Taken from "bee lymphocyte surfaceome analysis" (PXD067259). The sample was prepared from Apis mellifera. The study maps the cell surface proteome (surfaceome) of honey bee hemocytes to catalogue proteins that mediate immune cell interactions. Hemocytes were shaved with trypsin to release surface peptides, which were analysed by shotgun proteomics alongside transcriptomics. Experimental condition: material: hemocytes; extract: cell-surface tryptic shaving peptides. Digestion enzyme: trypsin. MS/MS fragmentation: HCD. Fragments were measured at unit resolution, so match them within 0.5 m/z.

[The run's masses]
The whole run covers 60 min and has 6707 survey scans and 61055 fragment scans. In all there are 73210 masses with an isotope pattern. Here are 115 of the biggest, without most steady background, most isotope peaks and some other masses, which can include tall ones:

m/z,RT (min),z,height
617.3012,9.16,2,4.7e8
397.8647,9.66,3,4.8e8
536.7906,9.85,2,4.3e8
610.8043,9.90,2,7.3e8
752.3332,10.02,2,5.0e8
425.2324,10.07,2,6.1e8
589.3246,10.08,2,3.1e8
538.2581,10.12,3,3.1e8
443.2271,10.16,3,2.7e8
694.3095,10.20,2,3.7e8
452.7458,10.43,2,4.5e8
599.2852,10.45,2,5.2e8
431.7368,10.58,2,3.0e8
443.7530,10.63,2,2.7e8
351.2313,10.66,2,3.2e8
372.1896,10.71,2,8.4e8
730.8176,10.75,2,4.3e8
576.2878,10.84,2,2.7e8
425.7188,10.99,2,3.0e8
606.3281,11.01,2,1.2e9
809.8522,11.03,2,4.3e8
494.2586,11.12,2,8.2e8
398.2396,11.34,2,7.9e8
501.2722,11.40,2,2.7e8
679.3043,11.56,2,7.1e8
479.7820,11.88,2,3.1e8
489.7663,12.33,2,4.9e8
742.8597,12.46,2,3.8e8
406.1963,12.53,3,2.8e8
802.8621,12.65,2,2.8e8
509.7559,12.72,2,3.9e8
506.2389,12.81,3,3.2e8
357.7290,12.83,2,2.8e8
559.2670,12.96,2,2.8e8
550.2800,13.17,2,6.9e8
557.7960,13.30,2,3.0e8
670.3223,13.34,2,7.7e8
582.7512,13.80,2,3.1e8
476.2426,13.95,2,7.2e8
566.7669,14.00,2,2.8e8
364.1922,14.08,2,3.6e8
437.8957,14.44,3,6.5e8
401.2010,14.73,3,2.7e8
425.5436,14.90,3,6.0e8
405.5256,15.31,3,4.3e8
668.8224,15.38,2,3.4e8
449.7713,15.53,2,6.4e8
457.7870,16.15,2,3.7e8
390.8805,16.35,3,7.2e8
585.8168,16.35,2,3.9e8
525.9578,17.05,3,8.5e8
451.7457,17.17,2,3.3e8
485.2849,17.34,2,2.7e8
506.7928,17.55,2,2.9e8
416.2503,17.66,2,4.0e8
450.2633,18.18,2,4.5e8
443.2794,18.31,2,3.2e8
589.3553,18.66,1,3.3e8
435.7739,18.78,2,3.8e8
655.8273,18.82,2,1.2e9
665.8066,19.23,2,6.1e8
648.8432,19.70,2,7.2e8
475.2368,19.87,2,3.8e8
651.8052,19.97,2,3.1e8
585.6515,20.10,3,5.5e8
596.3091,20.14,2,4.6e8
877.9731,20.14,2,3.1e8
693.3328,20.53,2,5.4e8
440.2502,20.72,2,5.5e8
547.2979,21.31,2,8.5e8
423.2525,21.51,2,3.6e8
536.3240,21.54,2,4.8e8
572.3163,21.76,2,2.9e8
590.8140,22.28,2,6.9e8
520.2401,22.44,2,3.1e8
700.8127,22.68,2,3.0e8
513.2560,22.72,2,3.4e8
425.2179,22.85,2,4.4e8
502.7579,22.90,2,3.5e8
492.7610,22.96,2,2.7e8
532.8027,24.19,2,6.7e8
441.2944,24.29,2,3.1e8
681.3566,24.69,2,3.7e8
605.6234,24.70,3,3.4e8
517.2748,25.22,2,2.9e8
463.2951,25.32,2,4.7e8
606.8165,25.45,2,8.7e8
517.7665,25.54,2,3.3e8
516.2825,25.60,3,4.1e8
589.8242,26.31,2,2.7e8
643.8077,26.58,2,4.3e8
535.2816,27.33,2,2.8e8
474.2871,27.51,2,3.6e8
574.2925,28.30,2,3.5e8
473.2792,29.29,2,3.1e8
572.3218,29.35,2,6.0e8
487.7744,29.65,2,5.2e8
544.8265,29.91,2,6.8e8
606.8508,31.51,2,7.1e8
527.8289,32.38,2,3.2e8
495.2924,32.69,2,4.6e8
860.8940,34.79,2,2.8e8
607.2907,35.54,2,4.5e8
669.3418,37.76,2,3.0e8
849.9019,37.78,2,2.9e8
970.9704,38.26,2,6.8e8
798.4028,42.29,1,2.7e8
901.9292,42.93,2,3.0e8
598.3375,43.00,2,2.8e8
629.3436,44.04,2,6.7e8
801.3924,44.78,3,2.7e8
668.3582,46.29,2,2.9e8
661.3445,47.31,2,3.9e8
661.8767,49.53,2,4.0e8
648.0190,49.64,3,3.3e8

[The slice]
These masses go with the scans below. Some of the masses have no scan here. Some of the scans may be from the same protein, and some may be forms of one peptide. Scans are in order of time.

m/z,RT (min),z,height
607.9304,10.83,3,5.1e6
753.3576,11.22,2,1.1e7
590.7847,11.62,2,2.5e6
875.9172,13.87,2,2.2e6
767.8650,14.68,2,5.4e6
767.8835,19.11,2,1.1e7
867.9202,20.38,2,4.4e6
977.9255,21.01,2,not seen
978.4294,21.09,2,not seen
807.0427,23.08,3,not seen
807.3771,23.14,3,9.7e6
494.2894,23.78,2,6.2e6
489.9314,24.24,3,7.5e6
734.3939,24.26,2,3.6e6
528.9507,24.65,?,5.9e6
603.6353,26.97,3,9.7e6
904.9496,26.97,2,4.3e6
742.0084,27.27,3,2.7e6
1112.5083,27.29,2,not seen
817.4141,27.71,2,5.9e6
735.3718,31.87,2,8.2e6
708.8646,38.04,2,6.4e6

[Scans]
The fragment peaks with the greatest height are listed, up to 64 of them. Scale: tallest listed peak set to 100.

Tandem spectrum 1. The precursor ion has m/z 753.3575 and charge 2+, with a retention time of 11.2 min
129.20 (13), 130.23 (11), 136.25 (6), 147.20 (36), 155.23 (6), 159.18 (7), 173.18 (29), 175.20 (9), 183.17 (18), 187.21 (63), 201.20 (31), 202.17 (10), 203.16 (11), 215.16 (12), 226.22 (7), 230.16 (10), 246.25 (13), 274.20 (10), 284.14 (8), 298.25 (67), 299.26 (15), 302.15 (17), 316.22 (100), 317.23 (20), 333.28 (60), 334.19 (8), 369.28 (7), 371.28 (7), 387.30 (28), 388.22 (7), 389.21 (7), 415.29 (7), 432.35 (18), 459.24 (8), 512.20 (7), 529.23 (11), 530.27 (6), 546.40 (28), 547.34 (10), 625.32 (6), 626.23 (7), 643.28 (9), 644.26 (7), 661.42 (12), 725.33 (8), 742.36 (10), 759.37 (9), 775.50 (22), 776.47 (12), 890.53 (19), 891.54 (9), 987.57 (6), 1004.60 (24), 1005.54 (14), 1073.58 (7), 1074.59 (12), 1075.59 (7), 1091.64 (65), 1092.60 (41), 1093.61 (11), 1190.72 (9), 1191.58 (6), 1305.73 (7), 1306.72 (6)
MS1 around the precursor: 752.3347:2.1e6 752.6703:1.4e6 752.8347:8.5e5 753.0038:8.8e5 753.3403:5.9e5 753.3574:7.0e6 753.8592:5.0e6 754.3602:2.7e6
Leading candidate: LSDVSNDNDNVSVK [99%]
Peaks accounted for: {"147.20": "y1", "246.25": "y2", "333.28": "y3", "432.35": "y4", "546.40": "y5", "661.42": "y6", "775.50": "y7", "890.53": "y8", "1004.60": "y9", "1091.64": "y10", "1190.72": "y11", "1305.73": "y12", "201.20": "b2", "316.22": "b3", "129.20": "y1-H2O", "987.57": "y9-NH3", "1073.58": "y10-H2O", "183.17": "b2-H2O", "298.25": "b3-H2O", "173.18": "a2", "387.30": "a4", "1074.59": "b10 or y10-NH3", "547.34": "y5 isotope", "776.47": "y7 isotope", "891.54": "y8 isotope", "1005.54": "y9 isotope", "1092.60": "y10 isotope", "1191.58": "y11 isotope", "1306.72": "y12 isotope"}

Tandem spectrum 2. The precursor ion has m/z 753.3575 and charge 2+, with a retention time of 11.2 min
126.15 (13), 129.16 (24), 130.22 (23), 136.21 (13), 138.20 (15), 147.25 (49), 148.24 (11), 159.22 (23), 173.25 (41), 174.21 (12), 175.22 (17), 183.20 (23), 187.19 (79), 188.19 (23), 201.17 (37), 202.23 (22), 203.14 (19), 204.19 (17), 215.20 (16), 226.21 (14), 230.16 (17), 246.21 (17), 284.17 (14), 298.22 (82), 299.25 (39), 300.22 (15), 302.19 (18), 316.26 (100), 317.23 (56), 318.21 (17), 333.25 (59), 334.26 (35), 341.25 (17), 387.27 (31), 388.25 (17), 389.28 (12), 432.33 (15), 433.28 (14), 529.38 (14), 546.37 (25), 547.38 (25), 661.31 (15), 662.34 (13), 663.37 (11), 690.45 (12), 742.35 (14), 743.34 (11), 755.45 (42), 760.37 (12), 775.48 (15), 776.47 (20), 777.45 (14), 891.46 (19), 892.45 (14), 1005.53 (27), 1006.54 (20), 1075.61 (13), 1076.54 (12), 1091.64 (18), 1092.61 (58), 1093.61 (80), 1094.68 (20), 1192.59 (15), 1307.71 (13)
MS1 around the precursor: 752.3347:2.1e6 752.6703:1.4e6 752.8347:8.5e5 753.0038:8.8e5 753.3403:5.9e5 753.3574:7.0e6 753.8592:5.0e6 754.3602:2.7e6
Same precursor as scan 1 and at about the same time. The peaks in common include scan 1's y1, y2, y3, y4, y5, y6, y7 and y10.
Leading candidate: LSDVSNDNDNVSVK [99%]
Peaks accounted for: {"147.25": "y1", "246.21": "y2", "333.25": "y3", "432.33": "y4", "546.37": "y5", "661.31": "y6", "775.48": "y7", "1091.64": "y10", "201.17": "b2", "316.26": "b3", "129.16": "y1-H2O", "529.38": "y5-NH3", "183.20": "b2-H2O", "298.22": "b3-H2O", "173.25": "a2", "387.27": "a4"}

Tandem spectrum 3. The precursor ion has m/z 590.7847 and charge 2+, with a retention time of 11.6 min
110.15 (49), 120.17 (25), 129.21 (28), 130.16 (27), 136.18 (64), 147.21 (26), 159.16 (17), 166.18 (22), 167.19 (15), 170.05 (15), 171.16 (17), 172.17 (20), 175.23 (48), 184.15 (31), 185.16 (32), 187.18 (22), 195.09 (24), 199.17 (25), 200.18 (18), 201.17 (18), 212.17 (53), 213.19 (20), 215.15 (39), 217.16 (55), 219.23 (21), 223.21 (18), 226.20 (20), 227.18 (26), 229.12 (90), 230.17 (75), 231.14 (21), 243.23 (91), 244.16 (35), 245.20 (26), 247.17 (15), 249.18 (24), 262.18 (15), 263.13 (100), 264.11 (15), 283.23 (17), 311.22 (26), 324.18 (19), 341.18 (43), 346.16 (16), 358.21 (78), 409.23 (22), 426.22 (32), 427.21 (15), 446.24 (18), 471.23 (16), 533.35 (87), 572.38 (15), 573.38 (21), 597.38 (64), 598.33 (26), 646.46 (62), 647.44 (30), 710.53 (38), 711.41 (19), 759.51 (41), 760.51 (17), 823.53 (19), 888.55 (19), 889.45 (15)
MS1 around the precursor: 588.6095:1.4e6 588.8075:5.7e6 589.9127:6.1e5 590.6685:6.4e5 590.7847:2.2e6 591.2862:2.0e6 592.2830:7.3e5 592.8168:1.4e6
Leading candidate: NNELISTSM(ox)R [99%]
Peaks accounted for: {"175.23": "y1", "409.23": "y3", "597.38": "y5", "710.53": "y6", "823.53": "y7", "229.12": "b2", "358.21": "b3", "471.23": "b4", "212.17": "b2-NH3", "341.18": "b3-NH3", "201.17": "a2", "598.33": "y5 isotope", "711.41": "y6 isotope"}

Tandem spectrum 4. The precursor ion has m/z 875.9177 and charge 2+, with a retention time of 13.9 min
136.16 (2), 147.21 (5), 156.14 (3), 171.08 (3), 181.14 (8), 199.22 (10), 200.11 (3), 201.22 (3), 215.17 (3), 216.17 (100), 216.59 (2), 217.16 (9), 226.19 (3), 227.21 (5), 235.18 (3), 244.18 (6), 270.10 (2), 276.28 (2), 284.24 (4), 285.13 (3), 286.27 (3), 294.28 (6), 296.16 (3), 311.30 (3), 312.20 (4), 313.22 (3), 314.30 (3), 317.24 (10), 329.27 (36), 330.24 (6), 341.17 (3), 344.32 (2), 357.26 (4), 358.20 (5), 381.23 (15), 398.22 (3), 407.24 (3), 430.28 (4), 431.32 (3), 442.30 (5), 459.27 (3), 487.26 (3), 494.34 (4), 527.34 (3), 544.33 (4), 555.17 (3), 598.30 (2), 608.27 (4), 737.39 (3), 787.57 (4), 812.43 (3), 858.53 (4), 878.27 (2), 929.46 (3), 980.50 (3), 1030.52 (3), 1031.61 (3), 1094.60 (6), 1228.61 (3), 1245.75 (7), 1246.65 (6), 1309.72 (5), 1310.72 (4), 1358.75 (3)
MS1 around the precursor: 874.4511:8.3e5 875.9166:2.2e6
Leading candidate: SQILSQNENENISM(ox)K [99%]
Peaks accounted for: {"147.21": "y1", "294.28": "y2", "381.23": "y3", "494.34": "y4", "608.27": "y5", "737.39": "y6", "980.50": "y8", "1094.60": "y9", "1309.72": "y11", "216.17": "b2", "329.27": "b3", "442.30": "b4", "276.28": "y2-H2O", "199.22": "b2-NH3", "311.30": "b3-H2O", "312.20": "b3-NH3", "1310.72": "y11 isotope"}

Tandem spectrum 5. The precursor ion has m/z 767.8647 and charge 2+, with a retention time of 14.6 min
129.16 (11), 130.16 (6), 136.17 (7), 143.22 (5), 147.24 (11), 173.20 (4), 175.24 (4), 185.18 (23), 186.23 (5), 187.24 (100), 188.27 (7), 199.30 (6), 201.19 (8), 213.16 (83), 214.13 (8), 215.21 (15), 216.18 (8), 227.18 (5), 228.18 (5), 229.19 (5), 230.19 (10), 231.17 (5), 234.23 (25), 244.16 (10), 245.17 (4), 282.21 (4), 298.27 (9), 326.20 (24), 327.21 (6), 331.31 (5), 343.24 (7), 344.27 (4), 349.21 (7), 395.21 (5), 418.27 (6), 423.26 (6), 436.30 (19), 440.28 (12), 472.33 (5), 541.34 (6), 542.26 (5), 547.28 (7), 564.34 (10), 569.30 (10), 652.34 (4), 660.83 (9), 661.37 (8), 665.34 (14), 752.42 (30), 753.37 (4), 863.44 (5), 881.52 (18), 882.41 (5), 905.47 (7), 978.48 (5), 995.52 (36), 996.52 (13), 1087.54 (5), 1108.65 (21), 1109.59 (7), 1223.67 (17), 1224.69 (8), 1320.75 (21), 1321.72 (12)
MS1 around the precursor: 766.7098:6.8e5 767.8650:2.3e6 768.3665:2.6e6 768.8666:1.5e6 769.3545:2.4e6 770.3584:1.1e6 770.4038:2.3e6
Leading candidate: TLPDINESTQSDSK [99%]
Peaks accounted for: {"147.24": "y1", "234.23": "y2", "349.21": "y3", "436.30": "y4", "564.34": "y5", "665.34": "y6", "752.42": "y7", "881.52": "y8", "995.52": "y9", "1108.65": "y10", "1223.67": "y11", "1320.75": "y12", "660.83": "y12++", "215.21": "b2", "129.16": "y1-H2O", "331.31": "y3-H2O", "418.27": "y4-H2O", "547.28": "y5-NH3", "863.44": "y8-H2O", "978.48": "y9-NH3", "187.24": "a2", "753.37": "y7 isotope", "882.41": "y8 isotope", "996.52": "y9 isotope", "1109.59": "y10 isotope", "1224.69": "y11 isotope", "1321.72": "y12 isotope"}

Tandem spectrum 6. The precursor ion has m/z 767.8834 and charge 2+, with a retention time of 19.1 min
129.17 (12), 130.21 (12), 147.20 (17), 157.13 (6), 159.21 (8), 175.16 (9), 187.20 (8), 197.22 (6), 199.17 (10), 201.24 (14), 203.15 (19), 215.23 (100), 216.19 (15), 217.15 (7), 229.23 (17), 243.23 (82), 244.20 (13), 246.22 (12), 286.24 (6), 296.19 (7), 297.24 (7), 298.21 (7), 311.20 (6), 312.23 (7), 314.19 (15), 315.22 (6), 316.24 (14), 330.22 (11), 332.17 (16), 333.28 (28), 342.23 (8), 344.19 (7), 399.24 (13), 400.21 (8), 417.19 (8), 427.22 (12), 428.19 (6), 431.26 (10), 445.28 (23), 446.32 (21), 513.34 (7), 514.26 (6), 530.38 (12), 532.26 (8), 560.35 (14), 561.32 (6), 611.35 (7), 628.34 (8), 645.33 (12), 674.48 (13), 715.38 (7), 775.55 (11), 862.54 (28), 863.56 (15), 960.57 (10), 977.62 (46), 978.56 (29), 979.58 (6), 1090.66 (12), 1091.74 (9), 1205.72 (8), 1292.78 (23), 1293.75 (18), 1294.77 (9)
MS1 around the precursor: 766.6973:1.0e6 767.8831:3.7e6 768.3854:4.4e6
Leading candidate: IESDIDSTNNLSVK [99%]
Peaks accounted for: {"147.20": "y1", "246.22": "y2", "333.28": "y3", "560.35": "y5", "674.48": "y6", "775.55": "y7", "862.54": "y8", "977.62": "y9", "1090.66": "y10", "1205.72": "y11", "1292.78": "y12", "243.23": "b2", "330.22": "b3", "445.28": "b4", "129.17": "y1-H2O", "229.23": "y2-NH3", "316.24": "y3-NH3", "960.57": "y9-NH3", "312.23": "b3-H2O", "427.22": "b4-H2O", "215.23": "a2", "417.19": "a4", "530.38": "a5", "645.33": "a6", "561.32": "y5 isotope", "863.56": "y8 isotope", "978.56": "y9 isotope", "1091.74": "y10 isotope", "1293.75": "y12 isotope"}

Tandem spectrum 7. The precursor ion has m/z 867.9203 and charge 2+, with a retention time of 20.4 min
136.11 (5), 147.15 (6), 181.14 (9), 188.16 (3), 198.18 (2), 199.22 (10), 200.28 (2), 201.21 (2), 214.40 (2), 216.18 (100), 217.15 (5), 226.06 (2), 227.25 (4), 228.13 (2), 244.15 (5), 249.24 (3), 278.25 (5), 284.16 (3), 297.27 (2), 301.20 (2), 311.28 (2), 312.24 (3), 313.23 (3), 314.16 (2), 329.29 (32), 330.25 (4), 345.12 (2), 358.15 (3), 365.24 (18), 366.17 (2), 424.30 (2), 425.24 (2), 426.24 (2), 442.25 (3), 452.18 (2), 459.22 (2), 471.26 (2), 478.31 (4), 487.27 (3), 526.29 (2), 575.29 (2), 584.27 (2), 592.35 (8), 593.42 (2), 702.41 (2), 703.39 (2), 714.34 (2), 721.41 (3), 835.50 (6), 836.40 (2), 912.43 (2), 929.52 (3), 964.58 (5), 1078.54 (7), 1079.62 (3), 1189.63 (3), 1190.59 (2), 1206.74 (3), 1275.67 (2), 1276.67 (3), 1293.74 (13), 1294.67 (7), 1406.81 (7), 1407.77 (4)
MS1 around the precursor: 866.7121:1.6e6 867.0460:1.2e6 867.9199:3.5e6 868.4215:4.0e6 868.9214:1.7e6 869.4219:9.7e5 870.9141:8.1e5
Against scan 4, this peptide measures about 15.99 Da lighter. The peaks in common include scan 4's b2, b3, b4 and y1. Shifted by that mass: that scan's y2 to 278.25, y3 to 365.24, y4 to 478.31, y5 to 592.35, y6 to 721.41.
Leading candidate: SQILSQNENENISMK [99%]
Peaks accounted for: {"147.15": "y1", "278.25": "y2", "365.24": "y3", "478.31": "y4", "592.35": "y5", "721.41": "y6", "835.50": "y7", "964.58": "y8", "1078.54": "y9", "1206.74": "y10", "1293.74": "y11", "1406.81": "y12", "216.18": "b2", "329.29": "b3", "442.25": "b4", "575.29": "y5-NH3", "1189.63": "y10-NH3", "1275.67": "y11-H2O", "1276.67": "y11-NH3", "198.18": "b2-H2O", "199.22": "b2-NH3", "311.28": "b3-H2O", "312.24": "b3-NH3", "424.30": "b4-H2O", "425.24": "b4-NH3", "188.16": "a2", "301.20": "a3", "366.17": "y3 isotope", "593.42": "y5 isotope", "836.40": "y7 isotope", "1079.62": "y9 isotope", "1190.59": "y10-NH3 isotope", "1294.67": "y11 isotope", "1407.77": "y12 isotope"}

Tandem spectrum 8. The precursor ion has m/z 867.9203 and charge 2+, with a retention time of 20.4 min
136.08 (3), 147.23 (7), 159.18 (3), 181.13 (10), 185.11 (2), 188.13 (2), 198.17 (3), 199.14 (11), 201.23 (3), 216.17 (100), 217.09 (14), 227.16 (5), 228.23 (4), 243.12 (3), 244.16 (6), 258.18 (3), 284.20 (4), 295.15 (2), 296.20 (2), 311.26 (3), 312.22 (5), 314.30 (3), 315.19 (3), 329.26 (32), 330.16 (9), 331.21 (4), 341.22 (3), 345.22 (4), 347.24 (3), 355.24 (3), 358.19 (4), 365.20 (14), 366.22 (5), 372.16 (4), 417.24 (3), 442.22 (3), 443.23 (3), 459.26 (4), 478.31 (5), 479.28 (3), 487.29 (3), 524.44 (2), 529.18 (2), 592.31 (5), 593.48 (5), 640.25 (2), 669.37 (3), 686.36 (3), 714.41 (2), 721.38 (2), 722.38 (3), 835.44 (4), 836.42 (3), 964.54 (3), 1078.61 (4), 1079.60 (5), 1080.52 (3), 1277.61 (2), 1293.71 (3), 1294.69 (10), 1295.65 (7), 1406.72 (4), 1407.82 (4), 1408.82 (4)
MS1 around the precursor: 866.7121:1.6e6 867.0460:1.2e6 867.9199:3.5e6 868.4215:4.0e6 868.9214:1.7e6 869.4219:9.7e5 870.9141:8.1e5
Same precursor as scan 7 and at about the same time. Recurring here: scan 7's y4, y5, y6, y7, y8, y9, y11 and y12.
Leading candidate: SQILSQNENENISMK [99%]
Peaks accounted for: {"147.23": "y1", "365.20": "y3", "478.31": "y4", "592.31": "y5", "721.38": "y6", "835.44": "y7", "964.54": "y8", "1078.61": "y9", "1293.71": "y11", "1406.72": "y12", "216.17": "b2", "329.26": "b3", "442.22": "b4", "347.24": "y3-H2O", "198.17": "b2-H2O", "199.14": "b2-NH3", "311.26": "b3-H2O", "312.22": "b3-NH3", "188.13": "a2", "366.22": "y3 isotope"}

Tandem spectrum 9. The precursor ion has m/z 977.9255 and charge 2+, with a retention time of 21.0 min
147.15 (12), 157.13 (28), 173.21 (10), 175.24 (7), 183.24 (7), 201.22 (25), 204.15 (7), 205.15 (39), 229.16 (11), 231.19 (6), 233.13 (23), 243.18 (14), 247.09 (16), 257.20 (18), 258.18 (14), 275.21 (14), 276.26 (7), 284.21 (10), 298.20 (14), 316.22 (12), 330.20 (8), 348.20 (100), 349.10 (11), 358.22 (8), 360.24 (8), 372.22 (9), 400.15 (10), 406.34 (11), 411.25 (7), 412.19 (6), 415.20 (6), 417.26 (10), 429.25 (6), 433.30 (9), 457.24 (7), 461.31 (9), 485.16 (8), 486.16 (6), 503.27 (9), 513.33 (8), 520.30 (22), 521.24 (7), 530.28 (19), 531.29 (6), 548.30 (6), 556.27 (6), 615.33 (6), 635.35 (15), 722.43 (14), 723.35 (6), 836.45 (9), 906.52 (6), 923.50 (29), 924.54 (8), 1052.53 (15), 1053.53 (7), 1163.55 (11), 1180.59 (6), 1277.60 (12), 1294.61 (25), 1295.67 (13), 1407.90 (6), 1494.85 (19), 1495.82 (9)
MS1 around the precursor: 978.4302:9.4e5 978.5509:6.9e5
Leading candidate: TMDISINQESNSDNMQK [99%]
Peaks accounted for: {"147.15": "y1", "275.21": "y2", "406.34": "y3", "520.30": "y4", "635.35": "y5", "722.43": "y6", "836.45": "y7", "923.50": "y8", "1052.53": "y9", "1180.59": "y10", "1294.61": "y11", "1494.85": "y13", "233.13": "b2", "348.20": "b3", "461.31": "b4", "548.30": "b5", "257.20": "y2-H2O", "503.27": "y4-NH3", "906.52": "y8-NH3", "1163.55": "y10-NH3", "1277.60": "y11-NH3", "330.20": "b3-H2O", "530.28": "b5-H2O", "205.15": "a2", "433.30": "a4", "521.24": "y4 isotope", "723.35": "y6 isotope", "924.54": "y8 isotope", "1053.53": "y9 isotope", "1295.67": "y11 isotope", "1495.82": "y13 isotope"}

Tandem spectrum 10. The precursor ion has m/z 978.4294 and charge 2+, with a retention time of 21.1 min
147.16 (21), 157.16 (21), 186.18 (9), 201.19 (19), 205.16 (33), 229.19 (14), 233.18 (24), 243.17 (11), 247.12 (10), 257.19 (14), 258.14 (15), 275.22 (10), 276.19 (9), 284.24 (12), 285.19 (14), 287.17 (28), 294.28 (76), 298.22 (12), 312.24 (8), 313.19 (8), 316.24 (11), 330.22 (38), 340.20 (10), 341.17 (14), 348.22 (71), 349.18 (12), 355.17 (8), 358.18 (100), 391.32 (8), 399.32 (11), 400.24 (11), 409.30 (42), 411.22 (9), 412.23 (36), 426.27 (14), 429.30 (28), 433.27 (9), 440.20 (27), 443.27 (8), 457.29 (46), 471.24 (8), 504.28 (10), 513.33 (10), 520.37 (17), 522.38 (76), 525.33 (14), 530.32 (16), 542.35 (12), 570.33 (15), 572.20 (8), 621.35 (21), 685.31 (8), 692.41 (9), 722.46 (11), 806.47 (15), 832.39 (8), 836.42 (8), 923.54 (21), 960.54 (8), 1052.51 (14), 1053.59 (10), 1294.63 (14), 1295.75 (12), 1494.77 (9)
Leading candidate: TMDISINQESNSDNMQK as its M+1 isotope [99%]
Peaks accounted for: {"147.16": "y1", "275.22": "y2", "520.37": "y4", "722.46": "y6", "836.42": "y7", "923.54": "y8", "1052.51": "y9", "1294.63": "y11", "1494.77": "y13", "233.18": "b2", "348.22": "b3", "257.19": "y2-H2O", "258.14": "y2-NH3", "330.22": "b3-H2O", "443.27": "b4-H2O", "530.32": "b5-H2O", "205.16": "a2", "433.27": "a4", "1053.59": "y9 isotope", "1295.75": "y11 isotope"}

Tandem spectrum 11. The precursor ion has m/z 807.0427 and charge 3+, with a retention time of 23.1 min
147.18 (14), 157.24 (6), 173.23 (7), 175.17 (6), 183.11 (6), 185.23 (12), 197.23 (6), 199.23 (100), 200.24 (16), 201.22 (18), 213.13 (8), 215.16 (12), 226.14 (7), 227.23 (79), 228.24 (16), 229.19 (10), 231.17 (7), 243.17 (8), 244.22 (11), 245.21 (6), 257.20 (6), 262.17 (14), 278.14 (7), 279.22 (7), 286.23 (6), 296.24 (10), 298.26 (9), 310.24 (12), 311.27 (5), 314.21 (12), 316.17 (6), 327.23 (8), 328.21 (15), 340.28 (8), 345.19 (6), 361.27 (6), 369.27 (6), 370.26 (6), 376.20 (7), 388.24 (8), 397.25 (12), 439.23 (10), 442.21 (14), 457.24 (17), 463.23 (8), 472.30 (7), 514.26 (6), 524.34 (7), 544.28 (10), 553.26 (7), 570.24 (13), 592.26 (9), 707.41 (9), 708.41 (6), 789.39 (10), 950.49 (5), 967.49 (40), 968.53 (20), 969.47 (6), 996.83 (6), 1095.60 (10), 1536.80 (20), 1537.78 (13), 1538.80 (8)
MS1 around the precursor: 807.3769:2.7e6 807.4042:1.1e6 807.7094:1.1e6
Leading candidate: LIISPETEPDNDKPYDENSDK [99%]
Peaks accounted for: {"147.18": "y1", "262.17": "y2", "175.17": "y3++", "463.23": "y4", "592.26": "y5", "707.41": "y6", "967.49": "y8", "1536.80": "y13", "996.83": "y17++", "227.23": "b2", "340.28": "b3", "524.34": "b5", "327.23": "b6++", "244.22": "y2-H2O", "950.49": "y8-NH3", "199.23": "a2", "442.21": "y11+++ or b8++", "1095.60": "y9 or b10", "968.53": "y8 isotope", "1537.78": "y13 isotope"}

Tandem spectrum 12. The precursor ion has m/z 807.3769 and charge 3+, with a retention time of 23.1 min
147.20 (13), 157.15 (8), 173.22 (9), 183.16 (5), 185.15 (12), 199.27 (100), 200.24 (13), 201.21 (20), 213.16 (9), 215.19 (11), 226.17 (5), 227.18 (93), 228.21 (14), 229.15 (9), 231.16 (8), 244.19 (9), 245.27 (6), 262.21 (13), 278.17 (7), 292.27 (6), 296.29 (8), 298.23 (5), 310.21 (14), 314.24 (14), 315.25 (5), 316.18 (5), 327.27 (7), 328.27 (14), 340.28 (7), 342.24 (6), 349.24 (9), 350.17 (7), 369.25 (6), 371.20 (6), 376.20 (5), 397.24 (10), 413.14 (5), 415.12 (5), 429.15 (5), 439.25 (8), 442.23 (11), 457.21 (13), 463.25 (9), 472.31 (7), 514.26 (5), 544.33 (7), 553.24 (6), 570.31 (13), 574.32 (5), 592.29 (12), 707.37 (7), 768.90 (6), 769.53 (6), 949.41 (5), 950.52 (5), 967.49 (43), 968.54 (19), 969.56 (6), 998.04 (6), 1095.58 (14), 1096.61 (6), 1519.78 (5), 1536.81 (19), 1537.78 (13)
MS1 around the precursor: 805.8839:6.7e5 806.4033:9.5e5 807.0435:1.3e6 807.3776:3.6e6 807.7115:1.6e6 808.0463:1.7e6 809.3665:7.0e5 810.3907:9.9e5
Leading candidate: LIISPETEPDNDKPYDENSDK as its M+1 isotope [99%]
Peaks accounted for: {"147.20": "y1", "262.21": "y2", "349.24": "y3", "463.25": "y4", "592.29": "y5", "707.37": "y6", "967.49": "y8", "1536.81": "y13", "768.90": "y13++", "227.18": "b2", "340.28": "b3", "327.27": "b6++", "244.19": "y2-H2O", "574.32": "y5-H2O", "949.41": "y8-H2O", "1519.78": "y13-NH3", "199.27": "a2", "442.23": "y11+++ or b8++", "1095.58": "y9 or b10", "968.54": "y8 isotope", "1537.78": "y13 isotope"}

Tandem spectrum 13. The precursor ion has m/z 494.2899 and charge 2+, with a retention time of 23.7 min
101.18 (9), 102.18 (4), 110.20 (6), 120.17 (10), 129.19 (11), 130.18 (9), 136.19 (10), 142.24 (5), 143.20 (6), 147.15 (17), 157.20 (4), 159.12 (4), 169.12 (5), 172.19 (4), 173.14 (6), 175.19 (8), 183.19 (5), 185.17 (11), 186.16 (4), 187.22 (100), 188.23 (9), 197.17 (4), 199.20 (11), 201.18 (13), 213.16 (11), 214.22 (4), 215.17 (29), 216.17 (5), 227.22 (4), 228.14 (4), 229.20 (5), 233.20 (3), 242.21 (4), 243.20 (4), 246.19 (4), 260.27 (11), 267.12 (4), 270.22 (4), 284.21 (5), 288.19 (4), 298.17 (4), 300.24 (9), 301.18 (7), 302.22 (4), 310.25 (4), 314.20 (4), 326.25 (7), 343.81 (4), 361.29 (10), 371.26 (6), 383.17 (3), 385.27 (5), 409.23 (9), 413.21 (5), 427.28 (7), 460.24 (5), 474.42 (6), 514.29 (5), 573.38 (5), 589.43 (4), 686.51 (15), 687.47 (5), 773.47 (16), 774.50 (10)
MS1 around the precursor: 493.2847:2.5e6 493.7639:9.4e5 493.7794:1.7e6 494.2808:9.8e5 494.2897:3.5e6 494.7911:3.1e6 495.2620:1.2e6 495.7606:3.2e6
Leading candidate: TLSPDITIK [99%]
Peaks accounted for: {"147.15": "y1", "260.27": "y2", "361.29": "y3", "474.42": "y4", "589.43": "y5", "686.51": "y6", "773.47": "y7", "215.17": "b2", "302.22": "b3", "514.29": "b5", "129.19": "y1-H2O", "242.21": "y2-H2O", "197.17": "b2-H2O", "284.21": "b3-H2O", "187.22": "a2", "371.26": "a4", "687.47": "y6 isotope", "774.50": "y7 isotope"}

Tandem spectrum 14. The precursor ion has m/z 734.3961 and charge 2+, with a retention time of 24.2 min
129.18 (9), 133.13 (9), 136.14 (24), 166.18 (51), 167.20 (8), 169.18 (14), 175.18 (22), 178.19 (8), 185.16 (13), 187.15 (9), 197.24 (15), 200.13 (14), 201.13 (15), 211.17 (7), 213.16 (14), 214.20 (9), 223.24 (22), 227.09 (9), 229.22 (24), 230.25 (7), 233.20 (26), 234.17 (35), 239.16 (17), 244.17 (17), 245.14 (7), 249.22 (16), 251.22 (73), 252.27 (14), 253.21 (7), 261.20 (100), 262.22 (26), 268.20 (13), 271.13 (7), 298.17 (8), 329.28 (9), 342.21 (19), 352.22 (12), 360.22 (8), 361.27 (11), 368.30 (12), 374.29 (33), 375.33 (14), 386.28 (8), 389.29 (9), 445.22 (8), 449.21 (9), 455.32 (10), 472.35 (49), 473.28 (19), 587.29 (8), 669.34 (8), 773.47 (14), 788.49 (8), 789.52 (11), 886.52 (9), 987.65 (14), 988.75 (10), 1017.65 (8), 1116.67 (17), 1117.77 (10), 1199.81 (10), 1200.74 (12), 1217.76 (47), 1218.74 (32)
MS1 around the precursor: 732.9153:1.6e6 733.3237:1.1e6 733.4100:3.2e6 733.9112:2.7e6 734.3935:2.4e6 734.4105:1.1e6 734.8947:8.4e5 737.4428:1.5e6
Leading candidate: IHTETISVDSPLR [98%]
Peaks accounted for: {"175.18": "y1", "472.35": "y4", "587.29": "y5", "773.47": "y7", "886.52": "y8", "987.65": "y9", "1116.67": "y10", "1217.76": "y11", "251.22": "b2", "352.22": "b3", "271.13": "y2-NH3", "368.30": "y3-NH3", "455.32": "y4-NH3", "233.20": "b2-H2O", "223.24": "a2", "473.28": "y4 isotope", "988.75": "y9 isotope", "1117.77": "y10 isotope", "1218.74": "y11 isotope"}

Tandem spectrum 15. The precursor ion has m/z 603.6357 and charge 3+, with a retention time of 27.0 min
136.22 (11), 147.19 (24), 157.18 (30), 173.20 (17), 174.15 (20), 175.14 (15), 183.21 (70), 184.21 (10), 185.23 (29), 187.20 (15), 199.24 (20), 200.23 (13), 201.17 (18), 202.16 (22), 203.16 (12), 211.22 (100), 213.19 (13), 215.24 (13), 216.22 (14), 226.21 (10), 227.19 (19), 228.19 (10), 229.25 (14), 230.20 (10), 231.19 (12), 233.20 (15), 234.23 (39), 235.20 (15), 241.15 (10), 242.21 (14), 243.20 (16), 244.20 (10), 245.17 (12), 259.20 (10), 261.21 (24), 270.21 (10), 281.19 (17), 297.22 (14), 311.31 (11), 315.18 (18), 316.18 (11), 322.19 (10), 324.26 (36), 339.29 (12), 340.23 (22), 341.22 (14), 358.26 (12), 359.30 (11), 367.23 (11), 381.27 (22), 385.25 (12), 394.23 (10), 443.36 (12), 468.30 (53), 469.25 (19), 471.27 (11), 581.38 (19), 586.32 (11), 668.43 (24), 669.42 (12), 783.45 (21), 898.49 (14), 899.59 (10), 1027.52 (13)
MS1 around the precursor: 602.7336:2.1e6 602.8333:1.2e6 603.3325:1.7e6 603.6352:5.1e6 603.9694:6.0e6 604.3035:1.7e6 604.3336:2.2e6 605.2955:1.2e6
Leading candidate: NSLKPIEEDDSLSFSK [99%]
Peaks accounted for: {"147.19": "y1", "234.23": "y2", "381.27": "y3", "468.30": "y4", "581.38": "y5", "668.43": "y6", "783.45": "y7", "898.49": "y8", "1027.52": "y9", "202.16": "b2", "315.18": "b3", "443.36": "b4", "216.22": "y2-H2O", "297.22": "b3-H2O", "174.15": "a2", "469.25": "y4 isotope", "669.42": "y6 isotope", "899.59": "y8 isotope"}

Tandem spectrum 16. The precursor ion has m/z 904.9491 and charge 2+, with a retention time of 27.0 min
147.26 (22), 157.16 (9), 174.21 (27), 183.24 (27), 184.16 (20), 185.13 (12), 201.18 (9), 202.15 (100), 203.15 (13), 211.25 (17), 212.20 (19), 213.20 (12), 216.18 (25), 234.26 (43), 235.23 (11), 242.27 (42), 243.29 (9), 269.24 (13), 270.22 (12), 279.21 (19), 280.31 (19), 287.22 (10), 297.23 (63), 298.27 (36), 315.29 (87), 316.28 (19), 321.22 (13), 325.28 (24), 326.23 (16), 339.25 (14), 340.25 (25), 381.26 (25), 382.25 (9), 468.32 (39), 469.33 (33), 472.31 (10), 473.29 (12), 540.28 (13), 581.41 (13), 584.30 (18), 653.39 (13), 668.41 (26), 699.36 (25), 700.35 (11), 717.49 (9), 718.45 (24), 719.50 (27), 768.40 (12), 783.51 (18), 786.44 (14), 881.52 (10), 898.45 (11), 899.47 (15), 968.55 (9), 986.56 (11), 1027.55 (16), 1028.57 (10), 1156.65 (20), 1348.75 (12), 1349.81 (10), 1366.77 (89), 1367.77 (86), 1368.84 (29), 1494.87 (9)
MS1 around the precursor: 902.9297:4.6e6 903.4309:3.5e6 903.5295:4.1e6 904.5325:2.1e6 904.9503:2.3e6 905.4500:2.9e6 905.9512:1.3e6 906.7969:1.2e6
The same neutral mass as scan 15, at another charge and at about the same time. Recurring here: scan 15's y2, y3, y4, y5, y6, y7, y8 and y9.
Leading candidate: NSLKPIEEDDSLSFSK [99%]
Peaks accounted for: {"147.26": "y1", "234.26": "y2", "381.26": "y3", "468.32": "y4", "581.41": "y5", "668.41": "y6", "783.51": "y7", "898.45": "y8", "1027.55": "y9", "1156.65": "y10", "1366.77": "y12", "1494.87": "y13", "202.15": "b2", "315.29": "b3", "540.28": "b5", "653.39": "b6", "881.52": "y8-NH3", "1348.75": "y12-H2O", "297.23": "b3-H2O", "174.21": "a2", "287.22": "a3", "382.25": "y3 isotope", "1028.57": "y9 isotope", "1349.81": "y12-H2O isotope", "1367.77": "y12 isotope"}

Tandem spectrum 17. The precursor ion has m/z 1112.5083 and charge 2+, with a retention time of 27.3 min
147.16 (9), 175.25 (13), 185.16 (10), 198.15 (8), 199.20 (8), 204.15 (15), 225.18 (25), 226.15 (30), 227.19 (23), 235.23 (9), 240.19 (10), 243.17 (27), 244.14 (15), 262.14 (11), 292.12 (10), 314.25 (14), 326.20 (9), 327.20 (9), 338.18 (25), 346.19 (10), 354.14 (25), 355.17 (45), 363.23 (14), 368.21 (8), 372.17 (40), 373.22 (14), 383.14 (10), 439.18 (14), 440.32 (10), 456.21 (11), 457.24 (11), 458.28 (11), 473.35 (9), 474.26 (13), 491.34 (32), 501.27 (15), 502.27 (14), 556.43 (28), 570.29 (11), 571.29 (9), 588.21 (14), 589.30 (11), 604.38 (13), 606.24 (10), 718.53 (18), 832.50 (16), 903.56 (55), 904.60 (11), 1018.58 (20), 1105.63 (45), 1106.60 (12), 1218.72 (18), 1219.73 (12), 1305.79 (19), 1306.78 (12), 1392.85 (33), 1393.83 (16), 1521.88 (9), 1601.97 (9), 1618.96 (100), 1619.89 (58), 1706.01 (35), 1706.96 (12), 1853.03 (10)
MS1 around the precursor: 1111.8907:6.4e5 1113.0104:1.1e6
Leading candidate: QNEFSPESSLSDANNIQTSR [99%]
Peaks accounted for: {"175.25": "y1", "262.14": "y2", "363.23": "y3", "491.34": "y4", "604.38": "y5", "718.53": "y6", "903.56": "y8", "1018.58": "y9", "1105.63": "y10", "1218.72": "y11", "1305.79": "y12", "1392.85": "y13", "1521.88": "y14", "1618.96": "y15", "1706.01": "y16", "1853.03": "y17", "243.17": "b2", "372.17": "b3", "606.24": "b5", "346.19": "y3-NH3", "473.35": "y4-H2O", "474.26": "y4-NH3", "225.18": "b2-H2O", "226.15": "b2-NH3", "355.17": "b3-NH3", "501.27": "b4-H2O", "832.50": "b7 or y7", "373.22": "b3 isotope", "904.60": "y8 isotope", "1106.60": "y10 isotope", "1219.73": "y11 isotope", "1306.78": "y12 isotope", "1393.83": "y13 isotope", "1619.89": "y15 isotope", "1706.96": "y16 isotope"}

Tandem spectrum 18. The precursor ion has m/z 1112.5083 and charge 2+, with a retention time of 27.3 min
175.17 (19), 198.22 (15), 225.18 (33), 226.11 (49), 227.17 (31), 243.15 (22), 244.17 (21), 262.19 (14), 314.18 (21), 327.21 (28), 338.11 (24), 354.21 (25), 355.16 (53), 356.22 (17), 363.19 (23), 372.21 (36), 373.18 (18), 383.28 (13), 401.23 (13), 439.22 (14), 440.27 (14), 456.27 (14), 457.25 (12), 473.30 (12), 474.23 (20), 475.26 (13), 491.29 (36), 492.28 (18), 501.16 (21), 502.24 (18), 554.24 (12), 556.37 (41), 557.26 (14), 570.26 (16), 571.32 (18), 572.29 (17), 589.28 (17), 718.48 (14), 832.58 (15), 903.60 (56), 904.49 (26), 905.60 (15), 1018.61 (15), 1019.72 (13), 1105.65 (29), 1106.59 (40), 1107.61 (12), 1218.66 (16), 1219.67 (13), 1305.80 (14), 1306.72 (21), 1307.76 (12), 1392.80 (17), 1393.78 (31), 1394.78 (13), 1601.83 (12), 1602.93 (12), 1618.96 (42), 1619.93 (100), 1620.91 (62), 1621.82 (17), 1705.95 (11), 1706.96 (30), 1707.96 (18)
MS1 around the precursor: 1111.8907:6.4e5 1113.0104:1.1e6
The same precursor as scan 17 and at about the same time. Recurring here: that scan's y6, y8, y9, y10, y11, y12, y15 and y16.
Leading candidate: QNEFSPESSLSDANNIQTSR [99%]
Peaks accounted for: {"175.17": "y1", "262.19": "y2", "363.19": "y3", "491.29": "y4", "718.48": "y6", "903.60": "y8", "1018.61": "y9", "1105.65": "y10", "1218.66": "y11", "1305.80": "y12", "1618.96": "y15", "1705.95": "y16", "243.15": "b2", "372.21": "b3", "473.30": "y4-H2O", "474.23": "y4-NH3", "1601.83": "y15-NH3", "225.18": "b2-H2O", "226.11": "b2-NH3", "354.21": "b3-H2O", "355.16": "b3-NH3", "501.16": "b4-H2O", "589.28": "b5-NH3", "832.58": "y7 or b7", "1392.80": "y13 or b13", "356.22": "b3-NH3 isotope", "904.49": "y8 isotope", "1219.67": "y11 isotope", "1602.93": "y15-NH3 isotope"}

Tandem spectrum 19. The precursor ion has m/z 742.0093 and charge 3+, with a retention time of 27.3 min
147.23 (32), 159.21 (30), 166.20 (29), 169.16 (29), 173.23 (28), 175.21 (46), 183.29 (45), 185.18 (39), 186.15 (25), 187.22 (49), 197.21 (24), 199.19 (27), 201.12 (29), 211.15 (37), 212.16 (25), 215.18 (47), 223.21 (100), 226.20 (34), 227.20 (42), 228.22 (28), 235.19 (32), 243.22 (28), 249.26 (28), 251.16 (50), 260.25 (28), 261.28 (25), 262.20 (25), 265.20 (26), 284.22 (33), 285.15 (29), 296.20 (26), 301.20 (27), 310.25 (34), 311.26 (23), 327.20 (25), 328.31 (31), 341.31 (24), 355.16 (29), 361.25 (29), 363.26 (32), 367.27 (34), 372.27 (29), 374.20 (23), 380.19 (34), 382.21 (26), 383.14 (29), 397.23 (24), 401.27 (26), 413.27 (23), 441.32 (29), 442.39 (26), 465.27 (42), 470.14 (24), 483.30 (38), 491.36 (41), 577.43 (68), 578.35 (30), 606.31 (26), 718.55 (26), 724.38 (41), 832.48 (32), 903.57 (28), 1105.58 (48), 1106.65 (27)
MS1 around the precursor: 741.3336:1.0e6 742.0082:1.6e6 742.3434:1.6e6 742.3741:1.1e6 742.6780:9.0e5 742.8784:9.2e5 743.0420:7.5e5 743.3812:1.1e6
Same neutral mass as scan 17, at another charge and at about the same time. Shared peaks include scan 17's b5, y1, y2, y3, y4, y6, y8 and y10.
Leading candidate: QNEFSPESSLSDANNIQTSR [99%]
Peaks accounted for: {"175.21": "y1", "262.20": "y2", "363.26": "y3", "491.36": "y4", "718.55": "y6", "832.48": "y7", "903.57": "y8", "1105.58": "y10", "243.22": "b2", "372.27": "b3", "606.31": "b5", "355.16": "b3-NH3", "215.18": "a2", "1106.65": "y10 isotope"}

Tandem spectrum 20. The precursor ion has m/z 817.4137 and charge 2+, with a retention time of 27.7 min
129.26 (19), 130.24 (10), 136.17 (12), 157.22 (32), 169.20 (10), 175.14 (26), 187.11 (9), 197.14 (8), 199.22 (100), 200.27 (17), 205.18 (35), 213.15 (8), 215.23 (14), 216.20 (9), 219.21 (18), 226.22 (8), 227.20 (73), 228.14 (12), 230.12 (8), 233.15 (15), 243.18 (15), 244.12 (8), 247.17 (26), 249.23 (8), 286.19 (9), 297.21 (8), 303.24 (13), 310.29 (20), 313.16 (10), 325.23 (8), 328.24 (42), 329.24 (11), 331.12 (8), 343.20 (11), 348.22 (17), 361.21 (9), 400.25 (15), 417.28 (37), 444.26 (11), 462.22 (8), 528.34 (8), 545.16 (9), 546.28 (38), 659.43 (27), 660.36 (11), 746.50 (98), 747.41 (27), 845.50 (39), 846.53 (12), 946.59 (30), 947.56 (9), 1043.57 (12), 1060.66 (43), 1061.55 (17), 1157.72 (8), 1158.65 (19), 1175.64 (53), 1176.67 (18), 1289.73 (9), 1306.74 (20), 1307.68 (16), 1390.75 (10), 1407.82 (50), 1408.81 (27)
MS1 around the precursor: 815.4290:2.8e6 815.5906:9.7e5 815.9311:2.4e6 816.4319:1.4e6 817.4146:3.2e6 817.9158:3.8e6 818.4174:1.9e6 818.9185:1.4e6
Leading candidate: LITMDNTVSIENQR [99%]
Peaks accounted for: {"175.14": "y1", "303.24": "y2", "417.28": "y3", "546.28": "y4", "659.43": "y5", "746.50": "y6", "845.50": "y7", "946.59": "y8", "1060.66": "y9", "1175.64": "y10", "1306.74": "y11", "1407.82": "y12", "227.20": "b2", "328.24": "b3", "157.22": "y1-H2O", "286.19": "y2-NH3", "400.25": "y3-NH3", "528.34": "y4-H2O", "1043.57": "y9-NH3", "1158.65": "y10-NH3", "310.29": "b3-H2O", "199.22": "a2", "747.41": "y6 isotope", "846.53": "y7 isotope", "947.56": "y8 isotope", "1061.55": "y9 isotope", "1176.67": "y10 isotope", "1307.68": "y11 isotope", "1408.81": "y12 isotope"}

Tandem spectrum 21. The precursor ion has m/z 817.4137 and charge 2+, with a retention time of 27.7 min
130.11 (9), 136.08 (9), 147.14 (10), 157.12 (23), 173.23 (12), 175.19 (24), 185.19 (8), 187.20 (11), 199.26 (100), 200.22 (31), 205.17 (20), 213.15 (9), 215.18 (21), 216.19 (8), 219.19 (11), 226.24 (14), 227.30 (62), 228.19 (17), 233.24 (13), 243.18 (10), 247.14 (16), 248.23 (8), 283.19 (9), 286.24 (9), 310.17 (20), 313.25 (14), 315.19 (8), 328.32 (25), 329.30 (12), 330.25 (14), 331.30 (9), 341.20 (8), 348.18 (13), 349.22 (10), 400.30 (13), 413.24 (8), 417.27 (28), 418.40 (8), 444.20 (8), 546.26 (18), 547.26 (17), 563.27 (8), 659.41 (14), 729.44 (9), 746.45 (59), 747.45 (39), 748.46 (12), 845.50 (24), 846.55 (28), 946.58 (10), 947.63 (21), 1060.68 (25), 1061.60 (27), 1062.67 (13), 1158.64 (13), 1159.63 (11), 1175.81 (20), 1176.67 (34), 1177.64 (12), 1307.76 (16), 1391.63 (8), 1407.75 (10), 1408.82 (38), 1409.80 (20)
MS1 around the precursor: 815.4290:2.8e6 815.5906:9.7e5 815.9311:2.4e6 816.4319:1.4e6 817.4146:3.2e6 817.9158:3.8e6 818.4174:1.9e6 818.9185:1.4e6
Same precursor as scan 20 and at about the same time. Shared peaks include that scan's y3, y4, y5, y6, y7, y8, y9 and y12.
Leading candidate: LITMDNTVSIENQR [99%]
Peaks accounted for: {"175.19": "y1", "417.27": "y3", "546.26": "y4", "659.41": "y5", "746.45": "y6", "845.50": "y7", "946.58": "y8", "1060.68": "y9", "1407.75": "y12", "227.30": "b2", "328.32": "b3", "157.12": "y1-H2O", "286.24": "y2-NH3", "400.30": "y3-NH3", "729.44": "y6-NH3", "1158.64": "y10-NH3", "199.26": "a2", "418.40": "y3 isotope", "1159.63": "y10-NH3 isotope"}

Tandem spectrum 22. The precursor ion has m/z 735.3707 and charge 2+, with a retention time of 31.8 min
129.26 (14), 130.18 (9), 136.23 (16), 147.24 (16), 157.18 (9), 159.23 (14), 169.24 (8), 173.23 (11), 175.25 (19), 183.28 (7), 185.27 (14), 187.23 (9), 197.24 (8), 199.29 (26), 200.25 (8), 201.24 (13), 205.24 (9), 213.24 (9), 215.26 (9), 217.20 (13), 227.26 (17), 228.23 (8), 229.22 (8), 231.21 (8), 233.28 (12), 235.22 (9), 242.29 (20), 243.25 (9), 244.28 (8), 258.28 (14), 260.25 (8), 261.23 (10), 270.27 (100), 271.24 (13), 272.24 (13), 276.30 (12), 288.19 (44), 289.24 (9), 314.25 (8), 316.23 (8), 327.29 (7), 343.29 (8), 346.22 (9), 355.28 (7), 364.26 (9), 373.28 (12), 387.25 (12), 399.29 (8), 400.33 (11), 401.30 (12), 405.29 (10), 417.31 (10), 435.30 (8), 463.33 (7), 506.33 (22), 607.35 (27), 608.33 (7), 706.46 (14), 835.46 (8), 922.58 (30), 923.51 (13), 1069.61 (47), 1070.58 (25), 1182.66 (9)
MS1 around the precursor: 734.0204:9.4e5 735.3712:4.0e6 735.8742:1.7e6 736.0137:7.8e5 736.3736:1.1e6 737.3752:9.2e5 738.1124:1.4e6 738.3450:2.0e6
Leading candidate: SSLIFSEVTTEEK [99%]
Peaks accounted for: {"147.24": "y1", "276.30": "y2", "405.29": "y3", "506.33": "y4", "607.35": "y5", "706.46": "y6", "835.46": "y7", "922.58": "y8", "1069.61": "y9", "1182.66": "y10", "175.25": "b2", "288.19": "b3", "401.30": "b4", "129.26": "y1-H2O", "387.25": "y3-H2O", "157.18": "b2-H2O", "270.27": "b3-H2O", "260.25": "a3", "373.28": "a4", "608.33": "y5 isotope", "923.51": "y8 isotope", "1070.58": "y9 isotope"}

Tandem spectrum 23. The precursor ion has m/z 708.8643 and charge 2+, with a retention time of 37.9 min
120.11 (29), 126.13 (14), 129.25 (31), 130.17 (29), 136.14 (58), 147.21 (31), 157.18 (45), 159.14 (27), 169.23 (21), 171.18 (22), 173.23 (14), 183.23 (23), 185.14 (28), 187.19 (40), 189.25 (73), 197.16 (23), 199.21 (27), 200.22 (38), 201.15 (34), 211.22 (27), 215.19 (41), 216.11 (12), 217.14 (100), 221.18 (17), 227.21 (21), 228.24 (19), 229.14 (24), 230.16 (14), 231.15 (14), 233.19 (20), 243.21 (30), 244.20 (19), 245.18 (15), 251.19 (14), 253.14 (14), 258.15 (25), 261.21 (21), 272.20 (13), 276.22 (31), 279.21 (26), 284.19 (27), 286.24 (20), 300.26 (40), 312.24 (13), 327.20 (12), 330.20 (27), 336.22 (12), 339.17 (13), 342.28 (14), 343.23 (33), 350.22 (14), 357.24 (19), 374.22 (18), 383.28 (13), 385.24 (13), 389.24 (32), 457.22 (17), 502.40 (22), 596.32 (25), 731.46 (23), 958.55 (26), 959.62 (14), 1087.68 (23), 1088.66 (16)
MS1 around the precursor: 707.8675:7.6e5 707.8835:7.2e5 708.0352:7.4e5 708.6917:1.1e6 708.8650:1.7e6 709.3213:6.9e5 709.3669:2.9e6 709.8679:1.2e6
Leading candidate: SELENLNDILEK [99%]
Peaks accounted for: {"147.21": "y1", "276.22": "y2", "389.24": "y3", "502.40": "y4", "731.46": "y6", "958.55": "y8", "1087.68": "y9", "217.14": "b2", "330.20": "b3", "258.15": "y2-H2O", "199.21": "b2-H2O", "312.24": "b3-H2O", "189.25": "a2", "959.62": "y8 isotope", "1088.66": "y9 isotope"}

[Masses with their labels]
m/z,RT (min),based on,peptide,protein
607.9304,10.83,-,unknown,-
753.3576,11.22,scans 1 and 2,LSDVSNDNDNVSVK,Leucine-rich repeat-containing protein DDB_G0290503 (A0A7M7SSA8)
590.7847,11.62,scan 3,NNELISTSM(ox)R,Leucine-rich repeat-containing protein DDB_G0290503 (A0A7M7SSA8)
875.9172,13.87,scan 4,SQILSQNENENISM(ox)K,Leucine-rich repeat-containing protein DDB_G0290503 (A0A7M7SSA8)
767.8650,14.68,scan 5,TLPDINESTQSDSK,Leucine-rich repeat-containing protein DDB_G0290503 (A0A7M7SSA8)
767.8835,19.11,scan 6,IESDIDSTNNLSVK,Leucine-rich repeat-containing protein DDB_G0290503 (A0A7M7SSA8)
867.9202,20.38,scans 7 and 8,SQILSQNENENISMK,Leucine-rich repeat-containing protein DDB_G0290503 (A0A7M7SSA8)
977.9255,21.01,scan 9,TMDISINQESNSDNMQK,Leucine-rich repeat-containing protein DDB_G0290503 (A0A7M7SSA8)
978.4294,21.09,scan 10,TMDISINQESNSDNMQK as its M+1 isotope,Leucine-rich repeat-containing protein DDB_G0290503 (A0A7M7SSA8)
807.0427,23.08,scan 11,LIISPETEPDNDKPYDENSDK,Leucine-rich repeat-containing protein DDB_G0290503 (A0A7M7SSA8)
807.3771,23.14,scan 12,LIISPETEPDNDKPYDENSDK as its M+1 isotope,Leucine-rich repeat-containing protein DDB_G0290503 (A0A7M7SSA8)
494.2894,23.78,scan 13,TLSPDITIK,Leucine-rich repeat-containing protein DDB_G0290503 (A0A7M7SSA8)
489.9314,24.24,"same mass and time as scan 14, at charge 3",IHTETISVDSPLR,Leucine-rich repeat-containing protein DDB_G0290503 (A0A7M7SSA8)
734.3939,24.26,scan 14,IHTETISVDSPLR,Leucine-rich repeat-containing protein DDB_G0290503 (A0A7M7SSA8)
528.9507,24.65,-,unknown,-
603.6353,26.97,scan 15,NSLKPIEEDDSLSFSK,Leucine-rich repeat-containing protein DDB_G0290503 (A0A7M7SSA8)
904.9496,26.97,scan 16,NSLKPIEEDDSLSFSK,Leucine-rich repeat-containing protein DDB_G0290503 (A0A7M7SSA8)
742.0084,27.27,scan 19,QNEFSPESSLSDANNIQTSR,Leucine-rich repeat-containing protein DDB_G0290503 (A0A7M7SSA8)
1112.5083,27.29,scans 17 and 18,QNEFSPESSLSDANNIQTSR,Leucine-rich repeat-containing protein DDB_G0290503 (A0A7M7SSA8)
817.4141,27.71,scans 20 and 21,LITMDNTVSIENQR,Leucine-rich repeat-containing protein DDB_G0290503 (A0A7M7SSA8)
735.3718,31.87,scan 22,SSLIFSEVTTEEK,Leucine-rich repeat-containing protein DDB_G0290503 (A0A7M7SSA8)
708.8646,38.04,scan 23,SELENLNDILEK,Leucine-rich repeat-containing protein DDB_G0290503 (A0A7M7SSA8)

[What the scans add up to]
- Scans 1, 2, 3, 4, 5, 6, 7, 8, 9, 10, 11, 12, 13, 14, 15, 16, 17, 18, 19, 20, 21, 22 and 23: 14 peptides of Leucine-rich repeat-containing protein DDB_G0290503 (LOC113219404, A0A7M7SSA8). These scans cover residues 68-80, 91-110, 116-129, 215-224, 229-241, 255-284, 347-355, 361-387, 446-459 and 461-512 of its 1667 residues.